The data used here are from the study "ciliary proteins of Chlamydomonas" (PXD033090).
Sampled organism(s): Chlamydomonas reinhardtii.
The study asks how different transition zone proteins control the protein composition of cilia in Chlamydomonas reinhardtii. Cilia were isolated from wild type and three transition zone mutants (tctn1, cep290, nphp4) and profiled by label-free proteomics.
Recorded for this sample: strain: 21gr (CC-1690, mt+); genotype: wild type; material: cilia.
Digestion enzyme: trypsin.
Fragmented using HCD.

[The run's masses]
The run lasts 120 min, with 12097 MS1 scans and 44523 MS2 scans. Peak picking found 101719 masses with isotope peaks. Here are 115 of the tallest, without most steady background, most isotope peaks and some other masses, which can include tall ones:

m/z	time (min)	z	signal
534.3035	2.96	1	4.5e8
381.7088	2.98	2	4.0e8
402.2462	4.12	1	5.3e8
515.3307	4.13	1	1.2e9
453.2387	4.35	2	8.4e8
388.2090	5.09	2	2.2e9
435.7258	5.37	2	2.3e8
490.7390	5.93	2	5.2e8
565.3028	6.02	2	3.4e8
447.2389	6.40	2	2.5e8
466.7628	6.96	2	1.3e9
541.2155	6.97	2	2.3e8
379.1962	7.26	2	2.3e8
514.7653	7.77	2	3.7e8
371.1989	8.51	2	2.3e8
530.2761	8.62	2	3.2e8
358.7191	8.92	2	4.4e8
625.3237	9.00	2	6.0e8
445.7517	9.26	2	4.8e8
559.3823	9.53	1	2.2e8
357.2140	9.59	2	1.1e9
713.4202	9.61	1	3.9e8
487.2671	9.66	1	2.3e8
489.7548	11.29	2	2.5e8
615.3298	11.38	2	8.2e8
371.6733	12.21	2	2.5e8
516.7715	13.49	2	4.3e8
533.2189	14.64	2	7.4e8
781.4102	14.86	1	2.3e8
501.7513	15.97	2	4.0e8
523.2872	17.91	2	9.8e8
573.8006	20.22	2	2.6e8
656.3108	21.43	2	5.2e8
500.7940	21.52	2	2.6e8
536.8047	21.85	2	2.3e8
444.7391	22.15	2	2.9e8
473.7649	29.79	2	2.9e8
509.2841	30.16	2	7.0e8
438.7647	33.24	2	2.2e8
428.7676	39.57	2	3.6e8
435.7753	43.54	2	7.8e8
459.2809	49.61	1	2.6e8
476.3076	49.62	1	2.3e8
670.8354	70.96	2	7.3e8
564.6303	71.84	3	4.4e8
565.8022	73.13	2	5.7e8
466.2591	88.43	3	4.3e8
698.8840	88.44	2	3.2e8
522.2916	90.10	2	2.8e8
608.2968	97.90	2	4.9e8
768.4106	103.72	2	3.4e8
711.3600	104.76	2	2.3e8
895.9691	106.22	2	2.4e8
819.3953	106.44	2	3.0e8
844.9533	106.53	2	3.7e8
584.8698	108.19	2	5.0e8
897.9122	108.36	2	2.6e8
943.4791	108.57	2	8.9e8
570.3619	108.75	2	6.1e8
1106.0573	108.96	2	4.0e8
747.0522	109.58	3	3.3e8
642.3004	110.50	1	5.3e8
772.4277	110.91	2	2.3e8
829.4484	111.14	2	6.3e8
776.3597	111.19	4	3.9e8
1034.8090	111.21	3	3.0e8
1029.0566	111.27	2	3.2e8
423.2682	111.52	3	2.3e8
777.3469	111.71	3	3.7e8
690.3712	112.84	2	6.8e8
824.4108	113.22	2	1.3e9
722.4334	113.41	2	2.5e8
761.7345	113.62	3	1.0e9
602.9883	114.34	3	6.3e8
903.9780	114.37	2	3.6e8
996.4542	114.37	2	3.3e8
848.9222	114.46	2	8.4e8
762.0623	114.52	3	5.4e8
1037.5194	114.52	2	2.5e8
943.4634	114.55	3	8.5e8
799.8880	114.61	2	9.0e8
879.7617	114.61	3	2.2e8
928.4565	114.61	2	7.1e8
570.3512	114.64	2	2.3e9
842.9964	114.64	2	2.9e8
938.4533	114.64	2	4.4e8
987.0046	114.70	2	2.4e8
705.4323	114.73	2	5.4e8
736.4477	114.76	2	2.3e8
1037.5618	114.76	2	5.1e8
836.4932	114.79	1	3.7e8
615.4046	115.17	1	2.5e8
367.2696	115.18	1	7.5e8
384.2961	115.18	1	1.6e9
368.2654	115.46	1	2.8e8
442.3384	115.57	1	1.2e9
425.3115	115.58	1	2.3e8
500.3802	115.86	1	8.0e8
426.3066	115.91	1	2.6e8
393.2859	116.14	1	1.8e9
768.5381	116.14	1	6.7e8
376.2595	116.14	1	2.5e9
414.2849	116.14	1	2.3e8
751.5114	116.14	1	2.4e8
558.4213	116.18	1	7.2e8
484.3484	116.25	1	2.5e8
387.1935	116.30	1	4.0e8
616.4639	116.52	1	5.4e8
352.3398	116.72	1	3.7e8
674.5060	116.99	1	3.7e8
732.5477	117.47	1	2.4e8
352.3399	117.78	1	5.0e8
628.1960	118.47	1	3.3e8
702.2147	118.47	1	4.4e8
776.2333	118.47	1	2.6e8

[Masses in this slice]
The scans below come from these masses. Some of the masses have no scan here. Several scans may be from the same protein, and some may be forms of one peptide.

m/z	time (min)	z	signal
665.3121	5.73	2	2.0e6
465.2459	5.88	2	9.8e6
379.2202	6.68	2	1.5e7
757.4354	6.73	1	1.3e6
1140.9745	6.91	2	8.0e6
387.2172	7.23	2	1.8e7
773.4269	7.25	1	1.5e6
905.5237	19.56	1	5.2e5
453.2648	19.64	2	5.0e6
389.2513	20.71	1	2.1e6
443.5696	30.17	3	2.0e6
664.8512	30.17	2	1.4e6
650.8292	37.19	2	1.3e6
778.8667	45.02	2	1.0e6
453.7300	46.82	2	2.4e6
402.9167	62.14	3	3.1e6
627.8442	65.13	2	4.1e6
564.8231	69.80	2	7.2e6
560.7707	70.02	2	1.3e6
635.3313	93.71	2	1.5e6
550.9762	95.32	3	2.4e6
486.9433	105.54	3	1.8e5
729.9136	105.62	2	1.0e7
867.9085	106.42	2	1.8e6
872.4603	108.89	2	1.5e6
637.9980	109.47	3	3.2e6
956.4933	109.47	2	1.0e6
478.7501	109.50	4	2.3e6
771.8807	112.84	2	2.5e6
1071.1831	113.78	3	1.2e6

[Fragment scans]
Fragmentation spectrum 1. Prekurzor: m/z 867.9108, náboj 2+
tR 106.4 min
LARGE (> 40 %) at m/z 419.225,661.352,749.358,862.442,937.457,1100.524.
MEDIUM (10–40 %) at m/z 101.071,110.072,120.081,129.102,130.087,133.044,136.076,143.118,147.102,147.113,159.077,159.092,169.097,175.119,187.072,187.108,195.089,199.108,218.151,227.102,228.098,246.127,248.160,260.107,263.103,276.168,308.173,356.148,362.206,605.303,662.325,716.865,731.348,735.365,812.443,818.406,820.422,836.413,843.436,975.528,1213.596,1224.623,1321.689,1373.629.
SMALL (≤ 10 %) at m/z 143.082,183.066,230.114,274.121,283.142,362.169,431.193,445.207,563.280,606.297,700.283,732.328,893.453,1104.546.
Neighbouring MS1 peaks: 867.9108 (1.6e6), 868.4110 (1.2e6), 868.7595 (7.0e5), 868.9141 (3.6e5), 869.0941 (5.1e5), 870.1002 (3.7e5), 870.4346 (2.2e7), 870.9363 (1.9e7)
Assignment: FDVC[Carbamidomethyl]LYTTTAASETR
How sure: 90%
Other candidates: none found
Protein: Hydroxyproline-rich cell wall protein (CHLRE_16g693600v5, A0A2K3CSD7)
Marked peaks: 120.081 = imm(F), 133.044 = imm(C(cam)), 136.076 = imm(Y), 175.119 = y1, 230.114 = int. AAS, 263.103 = b2, 276.168 = y2, 362.169 = b3, 563.280 = y5, 735.365 = y7, 818.406 = y8-H2O, 836.413 = y8, 937.457 = y9, 1100.524 = y10, 1373.629 = y12

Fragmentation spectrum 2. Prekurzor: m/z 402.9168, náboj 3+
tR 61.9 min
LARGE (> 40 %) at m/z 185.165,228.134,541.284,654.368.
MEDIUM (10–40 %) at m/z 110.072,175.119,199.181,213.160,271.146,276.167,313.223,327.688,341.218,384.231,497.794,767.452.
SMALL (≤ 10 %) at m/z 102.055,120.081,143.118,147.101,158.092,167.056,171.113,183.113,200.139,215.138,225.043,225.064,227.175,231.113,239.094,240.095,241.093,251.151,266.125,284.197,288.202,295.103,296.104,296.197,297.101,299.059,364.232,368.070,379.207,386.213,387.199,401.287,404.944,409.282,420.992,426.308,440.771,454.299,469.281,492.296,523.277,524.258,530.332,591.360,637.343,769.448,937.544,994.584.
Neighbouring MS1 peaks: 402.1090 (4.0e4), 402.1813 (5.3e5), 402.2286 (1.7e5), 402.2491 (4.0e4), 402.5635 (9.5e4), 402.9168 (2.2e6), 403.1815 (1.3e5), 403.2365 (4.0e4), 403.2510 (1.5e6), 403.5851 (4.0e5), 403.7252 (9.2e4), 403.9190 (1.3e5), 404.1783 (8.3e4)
Assignment: VIGGLLLHQTR
How sure: 99%
Other candidates: none found
Protein: Polycystin cation channel PKD1/PKD2 domain-containing protein (CHLRE_17g715300v5, A0A2K3CPX6)
Marked peaks: 110.072 = imm(H), 143.118 = int. IG-CO, 158.092 = y1-NH3, 171.113 = int. IG, 175.119 = y1, 185.165 = a2, 199.181 = int. LL-CO, 213.160 = b2, 227.175 = int. LL, 228.134 = int. IGG, 251.151 = int. LH, 266.125 = int. HQ, 271.146 = y4^2, 276.167 = y2, 284.197 = int. GLL, 327.688 = y5^2, 341.218 = int. IGGL, 364.232 = int. LLH, 379.207 = int. LHQ, 384.231 = y6^2, 386.213 = y3-H2O, 387.199 = y3-NH3, 440.771 = y7^2, 469.281 = y8^2, 492.296 = int. LLHQ, 497.794 = y9^2, 523.277 = y4-H2O, 524.258 = y4-NH3, 541.284 = y4, 637.343 = y5-NH3, 654.368 = y5, 767.452 = y6, 994.584 = y9

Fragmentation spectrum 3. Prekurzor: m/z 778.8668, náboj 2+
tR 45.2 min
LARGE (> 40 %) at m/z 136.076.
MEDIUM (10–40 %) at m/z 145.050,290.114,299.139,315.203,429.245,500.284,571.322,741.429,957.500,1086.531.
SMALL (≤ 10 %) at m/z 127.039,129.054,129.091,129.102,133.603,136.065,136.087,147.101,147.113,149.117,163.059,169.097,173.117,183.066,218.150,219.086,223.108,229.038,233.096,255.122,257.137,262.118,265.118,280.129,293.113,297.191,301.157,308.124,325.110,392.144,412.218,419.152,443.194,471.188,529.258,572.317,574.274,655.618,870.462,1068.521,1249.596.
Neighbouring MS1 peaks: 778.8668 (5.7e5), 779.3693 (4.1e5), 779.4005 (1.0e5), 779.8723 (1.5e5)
Assignment: GSYYESEGIAANPAK
How sure: 99%
Other candidates: none found
Protein: Hydroxyproline-rich cell wall protein (CHLRE_16g693600v5, A0A2K3CSD7)
Marked peaks: 129.102 = y1-H2O, 136.076 = imm(Y), 147.113 = y1, 169.097 = int. PA, 218.150 = y2, 265.118 = int. YE-CO, 280.129 = a3, 290.114 = b3-H2O, 293.113 = int. YE, 297.191 = y3-H2O, 308.124 = b3, 315.203 = y3, 412.218 = y4-NH3, 429.245 = y4, 443.194 = a4, 471.188 = b4, 500.284 = y5, 571.322 = y6, 741.429 = y8, 870.462 = y9, 957.500 = y10, 1249.596 = y12

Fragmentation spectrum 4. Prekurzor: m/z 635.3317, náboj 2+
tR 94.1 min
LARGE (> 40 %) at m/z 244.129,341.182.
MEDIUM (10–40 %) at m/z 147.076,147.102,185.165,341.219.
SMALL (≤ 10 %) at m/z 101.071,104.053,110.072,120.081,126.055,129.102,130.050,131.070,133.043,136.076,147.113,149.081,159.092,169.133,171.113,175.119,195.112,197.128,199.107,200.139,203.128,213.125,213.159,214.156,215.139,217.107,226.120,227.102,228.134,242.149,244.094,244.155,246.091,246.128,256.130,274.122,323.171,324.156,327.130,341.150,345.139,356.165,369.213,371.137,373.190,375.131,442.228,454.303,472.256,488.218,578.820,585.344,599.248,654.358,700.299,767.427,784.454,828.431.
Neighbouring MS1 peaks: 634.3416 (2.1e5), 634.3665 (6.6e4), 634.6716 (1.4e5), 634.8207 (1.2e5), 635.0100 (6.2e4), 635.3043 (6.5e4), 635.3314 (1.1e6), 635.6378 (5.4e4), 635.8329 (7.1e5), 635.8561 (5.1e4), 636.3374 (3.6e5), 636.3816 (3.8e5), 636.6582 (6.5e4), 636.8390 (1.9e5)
Assignment: LVQLMNETPPQ
How sure: 99%
Other candidates: none found
Protein: Polycystin cation channel PKD1/PKD2 domain-containing protein (CHLRE_17g715300v5, A0A2K3CPX6)
Marked peaks: 101.071 = imm(Q), 104.053 = imm(M), 130.050 = y1-NH3, 147.076 = y1, 171.113 = int. TP-CO, 185.165 = a2, 195.112 = int. PP, 199.107 = int. TP, 200.139 = int. VQ-CO, 213.159 = b2, 214.156 = int. QL-CO, 226.120 = y2-H2O, 227.102 = y2-NH3, 228.134 = int. VQ, 242.149 = int. QL, 244.094 = int. NE, 244.129 = y2, 246.091 = int. MN, 323.171 = y3-H2O, 324.156 = y3-NH3, 327.130 = int. NET-H2O, 341.182 = y3, 341.219 = b3, 345.139 = int. NET, 373.190 = int. QLM, 375.131 = int. MNE, 442.228 = y4, 454.303 = b4, 472.256 = int. VQLM, 488.218 = int. LMNE, 585.344 = b5, 828.431 = b7

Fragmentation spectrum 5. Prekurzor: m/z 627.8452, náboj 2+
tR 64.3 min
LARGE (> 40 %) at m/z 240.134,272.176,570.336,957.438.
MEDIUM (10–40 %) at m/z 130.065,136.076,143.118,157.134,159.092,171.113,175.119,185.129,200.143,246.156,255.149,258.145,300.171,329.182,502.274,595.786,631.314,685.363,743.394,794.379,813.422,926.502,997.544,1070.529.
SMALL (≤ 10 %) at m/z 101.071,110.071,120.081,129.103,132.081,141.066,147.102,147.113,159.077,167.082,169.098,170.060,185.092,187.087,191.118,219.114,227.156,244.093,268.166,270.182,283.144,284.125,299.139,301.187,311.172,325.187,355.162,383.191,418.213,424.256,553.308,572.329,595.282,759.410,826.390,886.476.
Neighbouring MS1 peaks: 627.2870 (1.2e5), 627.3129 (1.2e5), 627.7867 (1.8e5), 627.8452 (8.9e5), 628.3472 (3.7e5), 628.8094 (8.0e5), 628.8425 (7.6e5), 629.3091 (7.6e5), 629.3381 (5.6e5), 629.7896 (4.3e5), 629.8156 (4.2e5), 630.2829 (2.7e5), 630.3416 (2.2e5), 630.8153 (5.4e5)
Assignment: GTVALQDPINAR
How sure: 99%
Other candidates: none found
Protein: Polycystin cation channel PKD1/PKD2 domain-containing protein (CHLRE_17g715300v5, A0A2K3CPX6)
Marked peaks: 101.071 = imm(Q), 141.066 = b2-H2O, 159.077 = b2, 175.119 = y1, 240.134 = b3-H2O, 246.156 = y2, 258.145 = b3, 301.187 = a4, 311.172 = b4-H2O, 325.187 = int. PIN, 329.182 = b4, 424.256 = b5-H2O, 813.422 = y7, 926.502 = y8, 997.544 = y9
Probable second peptide in the scan: WLYYEGQAAR (2+), giving 300.171 = b2, 502.274 = y5, 631.314 = y6, 794.379 = y7, 957.438 = y8, 1070.529 = y9

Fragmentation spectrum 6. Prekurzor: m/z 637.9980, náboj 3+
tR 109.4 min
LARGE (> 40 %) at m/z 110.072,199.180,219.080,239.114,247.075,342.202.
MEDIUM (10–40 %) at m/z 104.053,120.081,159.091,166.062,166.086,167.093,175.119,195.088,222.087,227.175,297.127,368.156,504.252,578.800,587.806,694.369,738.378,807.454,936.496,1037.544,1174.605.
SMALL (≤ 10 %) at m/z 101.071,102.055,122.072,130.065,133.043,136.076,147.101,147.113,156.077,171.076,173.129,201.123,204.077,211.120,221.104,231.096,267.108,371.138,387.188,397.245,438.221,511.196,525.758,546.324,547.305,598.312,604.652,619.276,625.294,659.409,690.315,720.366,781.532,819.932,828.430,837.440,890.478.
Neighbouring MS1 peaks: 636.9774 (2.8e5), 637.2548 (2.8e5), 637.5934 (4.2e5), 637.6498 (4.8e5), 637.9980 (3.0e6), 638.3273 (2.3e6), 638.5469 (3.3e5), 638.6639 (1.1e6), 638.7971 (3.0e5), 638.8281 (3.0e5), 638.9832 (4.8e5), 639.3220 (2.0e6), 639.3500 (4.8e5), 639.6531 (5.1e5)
Assignment: THETVGIHTELFQLMR
How sure: 99%
Other candidates: none found
Protein: Polycystin cation channel PKD1/PKD2 domain-containing protein (CHLRE_17g715300v5, A0A2K3CPX6)
Marked peaks: 101.071 = imm(Q), 102.055 = imm(E), 104.053 = imm(M), 110.072 = imm(H), 120.081 = imm(F), 173.129 = int. TV-CO, 175.119 = y1, 201.123 = int. TV, 211.120 = a2, 221.104 = b2-H2O, 231.096 = int. ET, 239.114 = b2, 267.108 = int. HE, 368.156 = b3, 387.188 = int. ETVG, 438.221 = b8^2, 547.305 = y4, 578.800 = y9-H2O^2, 587.806 = y9^2, 625.294 = b6, 694.369 = y5, 720.366 = b7-H2O, 738.378 = b7, 807.454 = y6, 828.430 = y14-H2O^2, 837.440 = y14^2, 936.496 = y7, 1037.544 = y8, 1174.605 = y9

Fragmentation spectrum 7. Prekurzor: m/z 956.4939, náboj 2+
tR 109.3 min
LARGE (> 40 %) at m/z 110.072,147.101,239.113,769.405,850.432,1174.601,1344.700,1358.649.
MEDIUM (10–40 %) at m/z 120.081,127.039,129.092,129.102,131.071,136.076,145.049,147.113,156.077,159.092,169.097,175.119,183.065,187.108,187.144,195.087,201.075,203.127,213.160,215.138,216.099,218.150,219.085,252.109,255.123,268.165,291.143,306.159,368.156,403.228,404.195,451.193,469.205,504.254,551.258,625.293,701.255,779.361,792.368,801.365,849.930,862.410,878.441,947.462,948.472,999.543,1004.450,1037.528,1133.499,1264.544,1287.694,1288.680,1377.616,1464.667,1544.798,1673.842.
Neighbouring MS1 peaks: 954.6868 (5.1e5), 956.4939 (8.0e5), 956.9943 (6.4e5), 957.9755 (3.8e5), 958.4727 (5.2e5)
Same neutral mass as scan 6, in a different charge state and at about the same time. The peaks in common include that scan's b2, b3, b6, y1, y8 and y9.
Assignment: THETVGIHTELFQLMR
How sure: 99%
Other candidates: none found
Protein: Polycystin cation channel PKD1/PKD2 domain-containing protein (CHLRE_17g715300v5, A0A2K3CPX6)
Marked peaks: 110.072 = imm(H), 120.081 = imm(F), 175.119 = y1, 239.113 = b2, 306.159 = y2, 368.156 = b3, 451.193 = b4-H2O, 469.205 = b4, 625.293 = b6, 1037.528 = y8, 1174.601 = y9, 1287.694 = y10, 1344.700 = y11, 1544.798 = y13, 1673.842 = y14

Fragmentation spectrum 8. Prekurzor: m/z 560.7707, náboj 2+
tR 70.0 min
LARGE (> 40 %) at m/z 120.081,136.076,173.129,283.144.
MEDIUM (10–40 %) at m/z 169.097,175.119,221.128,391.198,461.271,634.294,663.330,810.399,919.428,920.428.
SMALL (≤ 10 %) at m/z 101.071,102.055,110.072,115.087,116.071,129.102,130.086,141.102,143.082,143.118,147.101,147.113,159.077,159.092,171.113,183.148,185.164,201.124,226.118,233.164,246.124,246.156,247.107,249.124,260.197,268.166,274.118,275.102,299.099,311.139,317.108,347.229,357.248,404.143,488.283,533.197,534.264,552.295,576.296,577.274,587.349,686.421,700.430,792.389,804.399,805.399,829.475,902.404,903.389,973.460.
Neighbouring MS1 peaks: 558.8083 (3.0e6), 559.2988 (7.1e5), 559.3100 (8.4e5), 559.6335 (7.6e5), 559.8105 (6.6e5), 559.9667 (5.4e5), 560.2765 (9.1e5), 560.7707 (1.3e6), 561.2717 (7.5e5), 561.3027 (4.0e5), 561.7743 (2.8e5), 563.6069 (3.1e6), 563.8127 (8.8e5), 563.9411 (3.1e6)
Assignment: FYFSDGGSIK
How sure: 99%
Other candidates: none found
Protein: Polycystin cation channel PKD1/PKD2 domain-containing protein (CHLRE_17g715300v5, A0A2K3CPX6)
Marked peaks: 120.081 = imm(F), 129.102 = y1-H2O, 130.086 = y1-NH3, 136.076 = imm(Y), 147.113 = y1, 173.129 = int. SI-CO, 201.124 = int. SI, 260.197 = y2, 283.144 = a2, 311.139 = b2, 317.108 = int. SDGG, 347.229 = y3, 461.271 = y5, 576.296 = y6, 663.330 = y7, 792.389 = y8-H2O, 810.399 = y8, 973.460 = y9

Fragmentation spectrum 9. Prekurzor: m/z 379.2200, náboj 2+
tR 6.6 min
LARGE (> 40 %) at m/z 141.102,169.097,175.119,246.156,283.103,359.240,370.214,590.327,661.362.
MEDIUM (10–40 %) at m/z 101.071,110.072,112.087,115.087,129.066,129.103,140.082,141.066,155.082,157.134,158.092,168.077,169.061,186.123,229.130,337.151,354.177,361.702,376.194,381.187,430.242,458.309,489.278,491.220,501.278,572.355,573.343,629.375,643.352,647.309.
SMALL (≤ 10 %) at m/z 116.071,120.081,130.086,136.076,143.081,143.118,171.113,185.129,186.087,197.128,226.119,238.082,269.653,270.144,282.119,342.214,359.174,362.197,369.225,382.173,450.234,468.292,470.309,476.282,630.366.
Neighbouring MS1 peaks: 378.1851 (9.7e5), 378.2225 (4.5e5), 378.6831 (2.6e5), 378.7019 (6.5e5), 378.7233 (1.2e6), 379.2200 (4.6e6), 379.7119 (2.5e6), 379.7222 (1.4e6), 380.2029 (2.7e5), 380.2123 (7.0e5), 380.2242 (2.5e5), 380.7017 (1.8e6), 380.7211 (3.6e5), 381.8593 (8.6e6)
Assignment: QGNVLAR
How sure: 99%
Other candidates: none found
Protein: Polycystin cation channel PKD1/PKD2 domain-containing protein (CHLRE_17g715300v5, A0A2K3CPX6)
Marked peaks: 101.071 = a1, 112.087 = imm(R-NH3), 157.134 = int. LA-CO, 158.092 = a2, 168.077 = b2-H2O, 169.061 = b2-NH3, 175.119 = y1, 185.129 = int. LA, 186.087 = b2, 229.130 = y2-NH3, 246.156 = y2, 282.119 = b3-H2O, 283.103 = b3-NH3, 342.214 = y3-NH3, 359.240 = y3, 370.214 = precursor-H2O^2, 381.187 = b4-H2O, 382.173 = b4-NH3, 458.309 = y4, 572.355 = y5, 629.375 = y6

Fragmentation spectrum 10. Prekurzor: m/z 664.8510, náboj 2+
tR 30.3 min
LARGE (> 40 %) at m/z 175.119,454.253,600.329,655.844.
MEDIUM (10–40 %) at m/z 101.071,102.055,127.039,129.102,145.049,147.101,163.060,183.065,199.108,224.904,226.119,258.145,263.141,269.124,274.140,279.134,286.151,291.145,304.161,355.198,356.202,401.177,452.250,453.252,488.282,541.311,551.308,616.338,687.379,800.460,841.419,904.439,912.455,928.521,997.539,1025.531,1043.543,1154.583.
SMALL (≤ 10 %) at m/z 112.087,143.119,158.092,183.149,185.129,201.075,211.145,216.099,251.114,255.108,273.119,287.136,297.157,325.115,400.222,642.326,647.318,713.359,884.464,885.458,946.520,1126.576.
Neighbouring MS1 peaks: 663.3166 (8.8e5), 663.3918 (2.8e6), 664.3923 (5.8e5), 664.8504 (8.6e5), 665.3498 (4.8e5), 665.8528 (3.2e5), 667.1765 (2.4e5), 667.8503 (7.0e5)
Assignment: ERDQLAQALER
How sure: 99%
Other candidates: none found
Protein: Polycystin cation channel PKD1/PKD2 domain-containing protein (CHLRE_17g715300v5, A0A2K3CPX6)
Marked peaks: 101.071 = imm(Q), 102.055 = a1, 112.087 = imm(R-NH3), 158.092 = y1-NH3, 175.119 = y1, 185.129 = int. LA, 269.124 = b2-NH3, 286.151 = b2, 287.136 = y2-NH3, 304.161 = y2, 400.222 = y3-NH3, 401.177 = b3, 488.282 = y4, 600.329 = y10^2, 616.338 = y5, 642.326 = b5, 655.844 = precursor-H2O^2, 687.379 = y6, 713.359 = b6, 800.460 = y7, 841.419 = b7, 884.464 = a8, 912.455 = b8, 928.521 = y8, 997.539 = a9, 1025.531 = b9, 1043.543 = y9, 1154.583 = b10

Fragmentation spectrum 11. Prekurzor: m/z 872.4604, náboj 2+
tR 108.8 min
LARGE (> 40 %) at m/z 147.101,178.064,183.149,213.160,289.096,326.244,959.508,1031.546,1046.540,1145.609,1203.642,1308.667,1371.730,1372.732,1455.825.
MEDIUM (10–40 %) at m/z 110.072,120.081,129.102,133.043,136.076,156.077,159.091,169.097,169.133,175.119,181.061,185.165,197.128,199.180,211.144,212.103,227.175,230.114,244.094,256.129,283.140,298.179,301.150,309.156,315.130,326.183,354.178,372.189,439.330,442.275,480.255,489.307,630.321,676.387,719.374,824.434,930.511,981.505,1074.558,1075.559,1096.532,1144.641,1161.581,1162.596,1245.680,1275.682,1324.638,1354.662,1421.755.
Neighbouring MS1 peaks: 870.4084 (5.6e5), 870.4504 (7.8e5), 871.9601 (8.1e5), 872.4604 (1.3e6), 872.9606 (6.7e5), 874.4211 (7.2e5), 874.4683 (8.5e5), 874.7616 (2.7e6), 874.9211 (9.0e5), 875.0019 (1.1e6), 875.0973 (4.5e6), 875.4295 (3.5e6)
Assignment: C[Carbamidomethyl]QPLTITSDVLVQNR
How sure: 90%
Other candidates: none found
Protein: Hydroxyproline-rich cell wall protein (CHLRE_16g693600v5, A0A2K3CSD7)
Marked peaks: 133.043 = a1, 175.119 = y1, 289.096 = b2, 930.511 = y8, 1031.546 = y9, 1144.641 = y10, 1245.680 = y11, 1455.825 = y13

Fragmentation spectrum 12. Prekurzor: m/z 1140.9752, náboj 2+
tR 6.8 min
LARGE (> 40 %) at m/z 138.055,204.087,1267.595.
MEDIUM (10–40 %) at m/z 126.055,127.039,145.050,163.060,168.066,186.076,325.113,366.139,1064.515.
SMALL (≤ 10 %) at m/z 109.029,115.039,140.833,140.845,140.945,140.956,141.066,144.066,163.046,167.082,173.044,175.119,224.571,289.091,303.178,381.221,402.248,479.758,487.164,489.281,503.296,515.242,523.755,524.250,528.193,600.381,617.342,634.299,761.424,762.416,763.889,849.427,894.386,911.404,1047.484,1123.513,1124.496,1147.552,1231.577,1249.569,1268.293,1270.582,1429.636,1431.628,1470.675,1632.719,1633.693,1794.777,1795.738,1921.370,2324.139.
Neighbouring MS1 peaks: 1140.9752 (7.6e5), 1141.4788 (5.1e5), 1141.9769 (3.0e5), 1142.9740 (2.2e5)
Assignment: TN[Glycan:HexNAc2Hex5]MTNTVQR
How sure: 90%
Other candidates: none found
Protein: Polycystin cation channel PKD1/PKD2 domain-containing protein (CHLRE_17g715300v5, A0A2K3CPX6)
Marked peaks: 138.055 = ox HexNAc fragment, 144.066 = ox HexNAc fragment, 168.066 = ox HexNAc-2H2O, 175.119 = y1, 186.076 = ox HexNAc-H2O, 204.087 = ox HexNAc, 303.178 = y2, 366.139 = ox HexHexNAc, 402.248 = y3, 503.296 = y4, 528.193 = ox Hex2HexNAc, 617.342 = y5, 634.299 = Y1^2, 849.427 = y7, 1064.515 = Y0, 1267.595 = Y1, 1470.675 = Y2, 1632.719 = Y3, 1794.777 = Y4

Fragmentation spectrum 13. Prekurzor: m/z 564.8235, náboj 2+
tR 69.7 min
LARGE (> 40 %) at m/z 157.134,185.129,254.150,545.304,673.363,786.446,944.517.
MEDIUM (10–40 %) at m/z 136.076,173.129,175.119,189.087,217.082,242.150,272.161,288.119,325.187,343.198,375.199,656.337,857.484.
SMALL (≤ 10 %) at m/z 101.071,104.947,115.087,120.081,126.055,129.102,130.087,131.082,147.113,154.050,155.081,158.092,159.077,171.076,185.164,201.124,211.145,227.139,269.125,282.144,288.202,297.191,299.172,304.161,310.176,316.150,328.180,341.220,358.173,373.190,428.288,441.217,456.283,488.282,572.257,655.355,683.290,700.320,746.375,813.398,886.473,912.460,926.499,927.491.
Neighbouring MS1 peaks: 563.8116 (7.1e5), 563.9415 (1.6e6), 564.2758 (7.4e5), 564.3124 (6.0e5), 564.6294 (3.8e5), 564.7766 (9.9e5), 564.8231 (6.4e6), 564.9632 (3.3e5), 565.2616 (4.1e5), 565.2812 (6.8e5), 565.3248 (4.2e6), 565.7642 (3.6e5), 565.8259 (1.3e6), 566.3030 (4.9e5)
Assignment: ALSAIQGLAER
How sure: 99%
Other candidates: none found
Protein: Polycystin cation channel PKD1/PKD2 domain-containing protein (CHLRE_17g715300v5, A0A2K3CPX6)
Marked peaks: 101.071 = imm(Q), 131.082 = int. SA-CO, 157.134 = a2, 158.092 = y1-NH3, 159.077 = int. SA, 173.129 = int. LS-CO, 175.119 = y1, 185.129 = b2, 201.124 = int. LS, 242.150 = int. IQ, 254.150 = b3-H2O, 272.161 = b3, 299.172 = int. IQG, 304.161 = y2, 325.187 = b4-H2O, 328.180 = y6-H2O^2, 343.198 = b4, 358.173 = y3-NH3, 375.199 = y3, 428.288 = a5, 456.283 = b5, 488.282 = y4, 545.304 = y5, 655.355 = y6-H2O, 656.337 = y6-NH3, 673.363 = y6, 786.446 = y7, 857.484 = y8, 926.499 = y9-H2O, 927.491 = y9-NH3, 944.517 = y9
Probable second peptide in the scan: SEVIQMMYK (2+), giving 147.113 = y1, 217.082 = b2, 310.176 = y2, 316.150 = b3, 441.217 = y3, 572.257 = y4, 700.320 = y5, 813.398 = y6

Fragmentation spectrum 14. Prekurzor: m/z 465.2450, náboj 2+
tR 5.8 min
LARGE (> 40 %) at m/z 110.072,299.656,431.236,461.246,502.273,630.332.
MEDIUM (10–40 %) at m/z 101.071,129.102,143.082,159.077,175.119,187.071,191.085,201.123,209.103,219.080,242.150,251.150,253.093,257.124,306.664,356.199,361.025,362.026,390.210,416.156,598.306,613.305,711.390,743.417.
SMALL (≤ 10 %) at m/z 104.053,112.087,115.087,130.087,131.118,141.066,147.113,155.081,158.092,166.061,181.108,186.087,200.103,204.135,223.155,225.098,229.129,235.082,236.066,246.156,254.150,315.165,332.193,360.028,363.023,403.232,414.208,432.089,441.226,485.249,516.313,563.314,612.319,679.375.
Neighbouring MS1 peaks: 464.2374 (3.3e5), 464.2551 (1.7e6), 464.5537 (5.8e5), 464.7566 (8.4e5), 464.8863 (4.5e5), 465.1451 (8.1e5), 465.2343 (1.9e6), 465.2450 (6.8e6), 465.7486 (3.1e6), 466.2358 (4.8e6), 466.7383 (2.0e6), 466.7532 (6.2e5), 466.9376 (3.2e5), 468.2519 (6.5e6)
Assignment: ADIQAGQAR
How sure: 99%
Other candidates: none found
Protein: Polycystin cation channel PKD1/PKD2 domain-containing protein (CHLRE_17g715300v5, A0A2K3CPX6)
Marked peaks: 101.071 = imm(Q), 112.087 = imm(R-NH3), 158.092 = y1-NH3, 159.077 = a2, 175.119 = y1, 187.071 = b2, 229.129 = y2-NH3, 246.156 = y2, 257.124 = int. QAG, 414.208 = y4-NH3, 431.236 = y4, 485.249 = y5-NH3, 502.273 = y5, 613.305 = y6-NH3, 630.332 = y6, 743.417 = y7
Probable second peptide in the scan: DHYLAQGK (2+), giving 147.113 = y1, 204.135 = y2, 253.093 = b2, 332.193 = y3, 403.232 = y4, 416.156 = b3, 516.313 = y5, 679.375 = y6

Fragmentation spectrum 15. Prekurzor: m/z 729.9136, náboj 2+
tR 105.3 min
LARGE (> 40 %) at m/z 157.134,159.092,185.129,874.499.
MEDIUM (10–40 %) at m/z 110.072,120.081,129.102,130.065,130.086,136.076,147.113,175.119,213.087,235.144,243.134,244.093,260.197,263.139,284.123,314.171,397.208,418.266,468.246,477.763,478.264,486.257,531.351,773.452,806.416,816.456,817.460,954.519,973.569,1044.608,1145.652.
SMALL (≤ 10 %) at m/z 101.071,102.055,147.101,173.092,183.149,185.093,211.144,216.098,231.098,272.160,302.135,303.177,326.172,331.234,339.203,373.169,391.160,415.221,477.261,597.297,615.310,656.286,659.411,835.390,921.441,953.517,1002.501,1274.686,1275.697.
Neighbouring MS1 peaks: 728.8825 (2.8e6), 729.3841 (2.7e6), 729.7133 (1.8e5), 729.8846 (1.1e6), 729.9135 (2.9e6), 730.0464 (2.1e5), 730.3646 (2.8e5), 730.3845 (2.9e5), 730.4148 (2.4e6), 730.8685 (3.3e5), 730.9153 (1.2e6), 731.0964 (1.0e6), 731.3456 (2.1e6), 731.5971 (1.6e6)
Assignment: ALETAVTNQLSAIK
How sure: 99%
Other candidates: none found
Protein: Polycystin cation channel PKD1/PKD2 domain-containing protein (CHLRE_17g715300v5, A0A2K3CPX6)
Marked peaks: 101.071 = imm(Q), 102.055 = imm(E), 129.102 = y1-H2O, 130.086 = y1-NH3, 147.113 = y1, 157.134 = a2, 173.092 = int. TA, 185.129 = b2, 213.087 = int. ET-H2O, 216.098 = int. TN, 231.098 = int. ET, 243.134 = int. LE, 260.197 = y2, 272.160 = int. TAV, 284.123 = int. ETA-H2O, 302.135 = int. ETA, 314.171 = b3, 331.234 = y3, 397.208 = b4-H2O, 415.221 = b4, 418.266 = y4, 468.246 = b5-H2O, 486.257 = b5, 531.351 = y5, 659.411 = y6, 773.452 = y7, 874.499 = y8, 973.569 = y9, 1044.608 = y10, 1145.652 = y11, 1274.686 = y12, 1275.697 = y12 iso1
Probable second peptide in the scan: DGAFIHGLTLEGAR (2+), giving 175.119 = y1, 244.093 = b3, 303.177 = y3, 391.160 = b4, 816.456 = y8, 953.517 = y9

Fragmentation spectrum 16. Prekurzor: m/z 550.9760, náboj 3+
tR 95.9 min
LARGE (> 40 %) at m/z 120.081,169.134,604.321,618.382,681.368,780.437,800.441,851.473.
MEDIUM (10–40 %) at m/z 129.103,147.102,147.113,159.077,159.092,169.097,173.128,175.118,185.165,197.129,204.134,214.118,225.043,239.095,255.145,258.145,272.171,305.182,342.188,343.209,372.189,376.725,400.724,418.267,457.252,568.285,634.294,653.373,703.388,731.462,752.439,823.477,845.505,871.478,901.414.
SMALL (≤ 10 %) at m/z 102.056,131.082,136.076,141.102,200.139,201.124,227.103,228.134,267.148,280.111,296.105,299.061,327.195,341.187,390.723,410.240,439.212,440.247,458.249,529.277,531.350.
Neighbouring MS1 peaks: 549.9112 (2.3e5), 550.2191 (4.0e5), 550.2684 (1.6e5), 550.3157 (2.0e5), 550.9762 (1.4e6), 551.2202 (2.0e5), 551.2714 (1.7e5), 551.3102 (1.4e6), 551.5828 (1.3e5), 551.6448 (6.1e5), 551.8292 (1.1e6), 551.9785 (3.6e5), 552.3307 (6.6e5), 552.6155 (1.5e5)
Assignment: ANRPELVAPVFNAPR
How sure: 99%
Other candidates: none found
Protein: Polycystin cation channel PKD1/PKD2 domain-containing protein (CHLRE_17g715300v5, A0A2K3CPX6)
Marked peaks: 102.056 = imm(E), 120.081 = imm(F), 141.102 = int. AP-CO, 169.097 = int. AP, 169.134 = int. PV-CO, 175.118 = y1, 197.129 = int. PV, 227.103 = int. PE, 255.145 = y2-NH3, 272.171 = y2, 341.187 = b6^2, 342.188 = b3, 343.209 = y3, 390.723 = b7^2, 400.724 = y7^2, 457.252 = y4, 529.277 = int. PVFNA, 568.285 = b5, 604.321 = y5, 653.373 = a6, 681.368 = b6, 703.388 = y6, 752.439 = a7, 780.437 = b7, 800.441 = y7, 823.477 = a8, 851.473 = b8, 871.478 = y8

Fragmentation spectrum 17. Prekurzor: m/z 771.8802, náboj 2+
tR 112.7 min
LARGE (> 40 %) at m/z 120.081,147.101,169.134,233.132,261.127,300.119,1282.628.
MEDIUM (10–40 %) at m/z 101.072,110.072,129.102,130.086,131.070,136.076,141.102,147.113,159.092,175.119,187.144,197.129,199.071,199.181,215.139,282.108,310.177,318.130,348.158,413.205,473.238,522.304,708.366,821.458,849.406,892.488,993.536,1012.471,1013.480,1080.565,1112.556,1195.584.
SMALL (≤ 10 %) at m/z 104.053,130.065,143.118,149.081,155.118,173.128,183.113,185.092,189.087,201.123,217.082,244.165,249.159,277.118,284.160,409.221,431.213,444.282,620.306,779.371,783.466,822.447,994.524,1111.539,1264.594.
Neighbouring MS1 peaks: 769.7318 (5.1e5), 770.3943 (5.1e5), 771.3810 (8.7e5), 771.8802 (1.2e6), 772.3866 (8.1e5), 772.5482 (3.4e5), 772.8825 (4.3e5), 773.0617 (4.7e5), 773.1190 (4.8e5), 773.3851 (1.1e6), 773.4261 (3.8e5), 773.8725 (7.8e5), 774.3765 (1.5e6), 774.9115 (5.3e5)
Assignment: DTTLVYASAFYYK via the M+1 peak
How sure: 99%
Other candidates: none found
Protein: Polycystin cation channel PKD1/PKD2 domain-containing protein (CHLRE_17g715300v5, A0A2K3CPX6)
Marked peaks: 120.081 = imm(F), 129.102 = y1-H2O, 130.086 = y1-NH3, 136.076 = imm(Y), 147.113 = y1, 189.087 = a2, 199.071 = b2-H2O, 217.082 = b2, 300.119 = b3-H2O, 310.177 = y2, 318.130 = b3, 413.205 = b4-H2O, 431.213 = b4, 473.238 = y3, 620.306 = y4, 849.406 = y7, 1012.471 = y8, 1013.480 = y8 iso1, 1111.539 = y9

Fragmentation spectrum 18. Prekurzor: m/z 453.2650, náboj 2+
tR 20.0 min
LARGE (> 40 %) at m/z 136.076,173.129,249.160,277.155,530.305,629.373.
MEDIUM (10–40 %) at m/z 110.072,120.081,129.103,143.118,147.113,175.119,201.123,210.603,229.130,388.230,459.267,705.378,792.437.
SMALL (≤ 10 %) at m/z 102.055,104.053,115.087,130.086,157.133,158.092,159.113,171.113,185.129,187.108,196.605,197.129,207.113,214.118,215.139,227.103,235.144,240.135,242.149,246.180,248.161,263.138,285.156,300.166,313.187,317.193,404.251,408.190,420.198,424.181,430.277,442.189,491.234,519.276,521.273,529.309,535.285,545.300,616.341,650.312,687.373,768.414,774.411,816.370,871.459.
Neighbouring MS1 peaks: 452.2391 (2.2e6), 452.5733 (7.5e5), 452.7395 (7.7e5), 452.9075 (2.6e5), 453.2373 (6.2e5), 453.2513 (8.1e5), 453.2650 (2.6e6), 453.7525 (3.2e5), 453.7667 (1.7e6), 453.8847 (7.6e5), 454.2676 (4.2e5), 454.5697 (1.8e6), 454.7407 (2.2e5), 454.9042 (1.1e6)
Assignment: IYVAAAAAR
How sure: 99%
Other candidates: none found
Protein: Polycystin cation channel PKD1/PKD2 domain-containing protein (CHLRE_17g715300v5, A0A2K3CPX6)
Marked peaks: 136.076 = imm(Y), 143.118 = int. VA-CO, 158.092 = y1-NH3, 171.113 = int. VA, 175.119 = y1, 214.118 = int. AAA, 229.130 = y2-NH3, 235.144 = int. YV-CO, 242.149 = int. VAA, 249.160 = a2, 263.138 = int. YV, 277.155 = b2, 285.156 = int. AAAA, 300.166 = y3-NH3, 313.187 = int. VAAA, 317.193 = y3, 388.230 = y4, 459.267 = y5, 530.305 = y6, 629.373 = y7, 792.437 = y8

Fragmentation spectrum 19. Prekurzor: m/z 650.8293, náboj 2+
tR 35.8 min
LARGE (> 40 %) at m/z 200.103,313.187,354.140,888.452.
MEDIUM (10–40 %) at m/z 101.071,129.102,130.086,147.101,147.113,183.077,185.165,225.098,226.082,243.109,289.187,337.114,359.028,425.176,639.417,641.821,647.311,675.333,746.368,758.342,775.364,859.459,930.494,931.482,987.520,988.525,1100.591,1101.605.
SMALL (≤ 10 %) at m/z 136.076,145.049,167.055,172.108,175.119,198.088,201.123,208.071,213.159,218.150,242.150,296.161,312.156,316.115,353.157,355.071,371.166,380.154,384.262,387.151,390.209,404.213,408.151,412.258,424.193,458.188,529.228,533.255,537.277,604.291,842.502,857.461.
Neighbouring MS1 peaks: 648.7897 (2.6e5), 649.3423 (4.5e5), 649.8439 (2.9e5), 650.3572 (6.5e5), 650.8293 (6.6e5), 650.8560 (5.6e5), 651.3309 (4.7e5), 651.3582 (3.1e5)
Assignment: QNQALAAAEDAAK
How sure: 99%
Other candidates: none found
Protein: Polycystin cation channel PKD1/PKD2 domain-containing protein (CHLRE_17g715300v5, A0A2K3CPX6)
Marked peaks: 101.071 = a1, 129.102 = y1-H2O, 130.086 = y1-NH3, 147.113 = y1, 201.123 = y2-NH3, 218.150 = y2, 225.098 = b2-H2O, 226.082 = b2-NH3, 243.109 = b2, 289.187 = y3, 316.115 = int. AED, 353.157 = b3-H2O, 354.140 = b3-NH3, 371.166 = b3, 387.151 = int. AAED, 404.213 = y4, 424.193 = b4-H2O, 425.176 = b4-NH3, 533.255 = y5, 537.277 = b5-H2O, 604.291 = y6, 641.821 = precursor-H2O^2, 675.333 = y7, 746.368 = y8, 859.459 = y9, 930.494 = y10
Probable second peptide in the scan: AQLVLQGAENTR (2+), giving 175.119 = y1, 200.103 = b2, 313.187 = b3, 390.209 = y3, 412.258 = b4, 647.311 = y6, 775.364 = y7, 888.452 = y8, 987.520 = y9

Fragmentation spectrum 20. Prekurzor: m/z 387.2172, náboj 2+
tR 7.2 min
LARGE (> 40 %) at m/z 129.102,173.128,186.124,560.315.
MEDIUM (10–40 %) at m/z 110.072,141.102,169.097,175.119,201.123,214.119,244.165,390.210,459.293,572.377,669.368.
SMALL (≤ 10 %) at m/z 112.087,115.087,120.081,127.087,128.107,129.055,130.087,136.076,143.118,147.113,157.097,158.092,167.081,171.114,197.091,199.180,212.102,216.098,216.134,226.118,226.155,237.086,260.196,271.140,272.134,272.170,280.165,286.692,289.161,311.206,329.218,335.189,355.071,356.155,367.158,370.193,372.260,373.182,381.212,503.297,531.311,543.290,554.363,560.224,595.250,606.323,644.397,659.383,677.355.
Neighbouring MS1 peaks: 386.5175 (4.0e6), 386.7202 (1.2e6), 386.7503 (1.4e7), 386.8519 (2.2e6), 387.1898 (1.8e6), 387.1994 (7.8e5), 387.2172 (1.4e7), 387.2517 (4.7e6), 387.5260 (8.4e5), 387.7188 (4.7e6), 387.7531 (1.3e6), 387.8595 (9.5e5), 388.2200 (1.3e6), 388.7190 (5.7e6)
Assignment: NVGLTNR
How sure: 99%
Other candidates: none found
Protein: Polycystin cation channel PKD1/PKD2 domain-containing protein (CHLRE_17g715300v5, A0A2K3CPX6)
Marked peaks: 112.087 = imm(R-NH3), 158.092 = y1-NH3, 175.119 = y1, 186.124 = a2, 197.091 = b2-NH3, 214.119 = b2, 271.140 = b3, 272.134 = y2-NH3, 289.161 = y2, 373.182 = y3-NH3, 390.210 = y3, 503.297 = y4, 543.290 = y5-NH3, 560.315 = y5, 659.383 = y6

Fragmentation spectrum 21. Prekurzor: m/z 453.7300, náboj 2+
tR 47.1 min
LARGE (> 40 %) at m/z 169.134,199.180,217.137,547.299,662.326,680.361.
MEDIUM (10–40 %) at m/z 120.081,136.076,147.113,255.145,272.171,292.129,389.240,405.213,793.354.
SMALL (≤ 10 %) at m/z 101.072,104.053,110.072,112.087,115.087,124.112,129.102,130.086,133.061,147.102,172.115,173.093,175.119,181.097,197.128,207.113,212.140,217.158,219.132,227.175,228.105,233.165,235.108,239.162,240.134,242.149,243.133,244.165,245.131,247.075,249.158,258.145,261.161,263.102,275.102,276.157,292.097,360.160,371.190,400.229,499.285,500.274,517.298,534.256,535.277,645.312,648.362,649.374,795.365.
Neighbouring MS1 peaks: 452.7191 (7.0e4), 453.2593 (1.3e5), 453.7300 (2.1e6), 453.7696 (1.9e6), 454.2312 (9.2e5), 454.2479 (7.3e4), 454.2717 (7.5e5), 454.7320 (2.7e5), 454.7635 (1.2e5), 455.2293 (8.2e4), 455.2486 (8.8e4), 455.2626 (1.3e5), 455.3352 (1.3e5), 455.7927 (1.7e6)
Assignment: LMDFQPR
How sure: 99%
Other candidates: none found
Protein: Polycystin cation channel PKD1/PKD2 domain-containing protein (CHLRE_17g715300v5, A0A2K3CPX6)
Marked peaks: 101.072 = imm(Q), 104.053 = imm(M), 112.087 = imm(R-NH3), 120.081 = imm(F), 175.119 = y1, 217.137 = a2, 245.131 = b2, 255.145 = y2-NH3, 272.171 = y2, 360.160 = b3, 400.229 = y3, 547.299 = y4, 662.326 = y5

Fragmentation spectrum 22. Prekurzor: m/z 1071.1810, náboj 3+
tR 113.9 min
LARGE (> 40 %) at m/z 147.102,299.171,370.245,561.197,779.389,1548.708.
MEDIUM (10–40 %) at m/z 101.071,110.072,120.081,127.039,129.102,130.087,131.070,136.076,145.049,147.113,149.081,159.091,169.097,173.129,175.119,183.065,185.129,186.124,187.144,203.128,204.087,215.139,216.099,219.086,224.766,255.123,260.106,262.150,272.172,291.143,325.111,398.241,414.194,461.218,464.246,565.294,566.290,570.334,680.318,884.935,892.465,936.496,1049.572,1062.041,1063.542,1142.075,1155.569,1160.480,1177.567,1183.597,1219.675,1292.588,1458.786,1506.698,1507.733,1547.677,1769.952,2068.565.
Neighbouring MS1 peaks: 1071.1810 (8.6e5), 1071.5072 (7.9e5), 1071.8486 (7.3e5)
Assignment: LANVPC[Carbamidomethyl]TSDPVSTNTFTLDNGNIVDTTTSR via the M+1 peak
How sure: 85%
Other candidates: none found
Protein: Polycystin cation channel PKD1/PKD2 domain-containing protein (CHLRE_17g715300v5, A0A2K3CPX6)
Marked peaks: 120.081 = imm(F), 175.119 = y1, 185.129 = b2, 262.150 = y2, 299.171 = b3, 370.245 = a4, 398.241 = b4, 464.246 = y4, 561.197 = int. PC[Carbamidomethyl]TSD, 565.294 = y5, 680.318 = y6, 779.389 = y7, 892.465 = y8, 1063.542 = y10, 1177.567 = y11, 1292.588 = y12

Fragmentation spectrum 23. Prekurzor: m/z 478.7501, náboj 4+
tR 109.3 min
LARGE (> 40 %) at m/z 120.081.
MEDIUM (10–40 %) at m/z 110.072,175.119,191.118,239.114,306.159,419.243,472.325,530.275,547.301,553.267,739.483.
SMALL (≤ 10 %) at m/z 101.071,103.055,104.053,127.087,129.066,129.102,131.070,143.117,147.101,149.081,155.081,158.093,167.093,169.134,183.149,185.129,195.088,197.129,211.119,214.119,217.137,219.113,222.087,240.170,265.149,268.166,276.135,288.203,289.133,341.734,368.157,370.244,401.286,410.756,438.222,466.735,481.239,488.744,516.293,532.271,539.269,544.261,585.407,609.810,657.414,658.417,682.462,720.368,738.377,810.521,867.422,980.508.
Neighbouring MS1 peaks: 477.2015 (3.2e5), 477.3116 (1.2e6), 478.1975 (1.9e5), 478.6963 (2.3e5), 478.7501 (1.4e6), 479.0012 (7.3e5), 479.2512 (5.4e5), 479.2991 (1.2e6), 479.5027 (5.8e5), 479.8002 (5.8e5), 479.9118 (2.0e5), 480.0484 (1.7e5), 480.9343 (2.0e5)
The same neutral mass as scan 6, in a different charge state and at about the same time. Recurring here: scan 6's b2, b3, b7, b8^2, y1 and y4.
Assignment: THETVGIHTELFQLMR
How sure: 99%
Other candidates: none found
Protein: Polycystin cation channel PKD1/PKD2 domain-containing protein (CHLRE_17g715300v5, A0A2K3CPX6)
Marked peaks: 101.071 = imm(Q), 104.053 = imm(M), 110.072 = imm(H), 120.081 = imm(F), 158.093 = y1-NH3, 175.119 = y1, 211.119 = a2, 239.114 = b2, 289.133 = y2-NH3, 306.159 = y2, 368.157 = b3, 419.243 = y3, 438.222 = b8^2, 481.239 = int. IHTE, 488.744 = b9^2, 530.275 = y4-NH3, 544.261 = b10-H2O^2, 547.301 = y4, 553.267 = b10^2, 609.810 = b11^2, 720.368 = b7-H2O, 738.377 = b7
Probable second peptide in the scan: FAGPIAILR (2+), giving 219.113 = b2, 276.135 = b3, 288.203 = y2, 401.286 = y3, 472.325 = y4, 585.407 = y5, 682.462 = y6, 739.483 = y7, 810.521 = y8

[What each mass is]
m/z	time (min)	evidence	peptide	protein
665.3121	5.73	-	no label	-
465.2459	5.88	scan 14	ADIQAGQAR	Polycystin cation channel PKD1/PKD2 domain-containing protein (A0A2K3CPX6)
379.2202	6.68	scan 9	QGNVLAR	Polycystin cation channel PKD1/PKD2 domain-containing protein (A0A2K3CPX6)
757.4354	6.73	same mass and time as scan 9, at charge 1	QGNVLAR	Polycystin cation channel PKD1/PKD2 domain-containing protein (A0A2K3CPX6)
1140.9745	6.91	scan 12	TN[Glycan:HexNAc2Hex5]MTNTVQR	Polycystin cation channel PKD1/PKD2 domain-containing protein (A0A2K3CPX6)
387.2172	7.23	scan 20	NVGLTNR	Polycystin cation channel PKD1/PKD2 domain-containing protein (A0A2K3CPX6)
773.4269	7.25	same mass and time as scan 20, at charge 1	NVGLTNR	Polycystin cation channel PKD1/PKD2 domain-containing protein (A0A2K3CPX6)
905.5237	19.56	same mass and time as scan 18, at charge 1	IYVAAAAAR	Polycystin cation channel PKD1/PKD2 domain-containing protein (A0A2K3CPX6)
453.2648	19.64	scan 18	IYVAAAAAR	Polycystin cation channel PKD1/PKD2 domain-containing protein (A0A2K3CPX6)
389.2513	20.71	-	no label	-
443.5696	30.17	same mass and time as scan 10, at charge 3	ERDQLAQALER	Polycystin cation channel PKD1/PKD2 domain-containing protein (A0A2K3CPX6)
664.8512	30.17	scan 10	ERDQLAQALER	Polycystin cation channel PKD1/PKD2 domain-containing protein (A0A2K3CPX6)
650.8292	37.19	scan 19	QNQALAAAEDAAK	Polycystin cation channel PKD1/PKD2 domain-containing protein (A0A2K3CPX6)
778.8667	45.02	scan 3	GSYYESEGIAANPAK	Hydroxyproline-rich cell wall protein (A0A2K3CSD7)
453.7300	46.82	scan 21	LMDFQPR	Polycystin cation channel PKD1/PKD2 domain-containing protein (A0A2K3CPX6)
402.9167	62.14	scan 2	VIGGLLLHQTR	Polycystin cation channel PKD1/PKD2 domain-containing protein (A0A2K3CPX6)
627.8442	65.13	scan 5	GTVALQDPINAR	Polycystin cation channel PKD1/PKD2 domain-containing protein (A0A2K3CPX6)
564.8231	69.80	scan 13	ALSAIQGLAER	Polycystin cation channel PKD1/PKD2 domain-containing protein (A0A2K3CPX6)
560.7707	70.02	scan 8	FYFSDGGSIK	Polycystin cation channel PKD1/PKD2 domain-containing protein (A0A2K3CPX6)
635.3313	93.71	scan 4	LVQLMNETPPQ	Polycystin cation channel PKD1/PKD2 domain-containing protein (A0A2K3CPX6)
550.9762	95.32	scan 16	ANRPELVAPVFNAPR	Polycystin cation channel PKD1/PKD2 domain-containing protein (A0A2K3CPX6)
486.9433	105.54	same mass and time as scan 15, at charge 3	ALETAVTNQLSAIK	Polycystin cation channel PKD1/PKD2 domain-containing protein (A0A2K3CPX6)
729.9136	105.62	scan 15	ALETAVTNQLSAIK	Polycystin cation channel PKD1/PKD2 domain-containing protein (A0A2K3CPX6)
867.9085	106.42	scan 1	FDVC[Carbamidomethyl]LYTTTAASETR	Hydroxyproline-rich cell wall protein (A0A2K3CSD7)
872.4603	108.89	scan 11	C[Carbamidomethyl]QPLTITSDVLVQNR	Hydroxyproline-rich cell wall protein (A0A2K3CSD7)
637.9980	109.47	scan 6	THETVGIHTELFQLMR	Polycystin cation channel PKD1/PKD2 domain-containing protein (A0A2K3CPX6)
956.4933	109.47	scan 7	THETVGIHTELFQLMR	Polycystin cation channel PKD1/PKD2 domain-containing protein (A0A2K3CPX6)
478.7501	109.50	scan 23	THETVGIHTELFQLMR	Polycystin cation channel PKD1/PKD2 domain-containing protein (A0A2K3CPX6)
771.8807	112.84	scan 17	DTTLVYASAFYYK via the M+1 peak	Polycystin cation channel PKD1/PKD2 domain-containing protein (A0A2K3CPX6)
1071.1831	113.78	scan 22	LANVPC[Carbamidomethyl]TSDPVSTNTFTLDNGNIVDTTTSR via the M+1 peak	Polycystin cation channel PKD1/PKD2 domain-containing protein (A0A2K3CPX6)

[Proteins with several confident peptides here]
- Scans 1, 3 and 11: 3 peptides of Hydroxyproline-rich cell wall protein (CHLRE_16g693600v5, A0A2K3CSD7). These scans cover residues 20-34, 75-89 and 130-144 of its 385 residues.
- Scans 2, 4, 5, 6, 7, 8, 9, 10, 12, 13, 14, 15, 16, 17, 18, 19, 20, 21, 22 and 23: 18 peptides of Polycystin cation channel PKD1/PKD2 domain-containing protein (CHLRE_17g715300v5, A0A2K3CPX6). These scans cover residues 248-269, 440-448, 480-506, 830-838, 850-873, 880-893, 926-955, 958-975, 1135-1144, 1300-1306, 1419-1434, 1514-1520, 1595-1605 and 1634-1644 of its 1644 residues.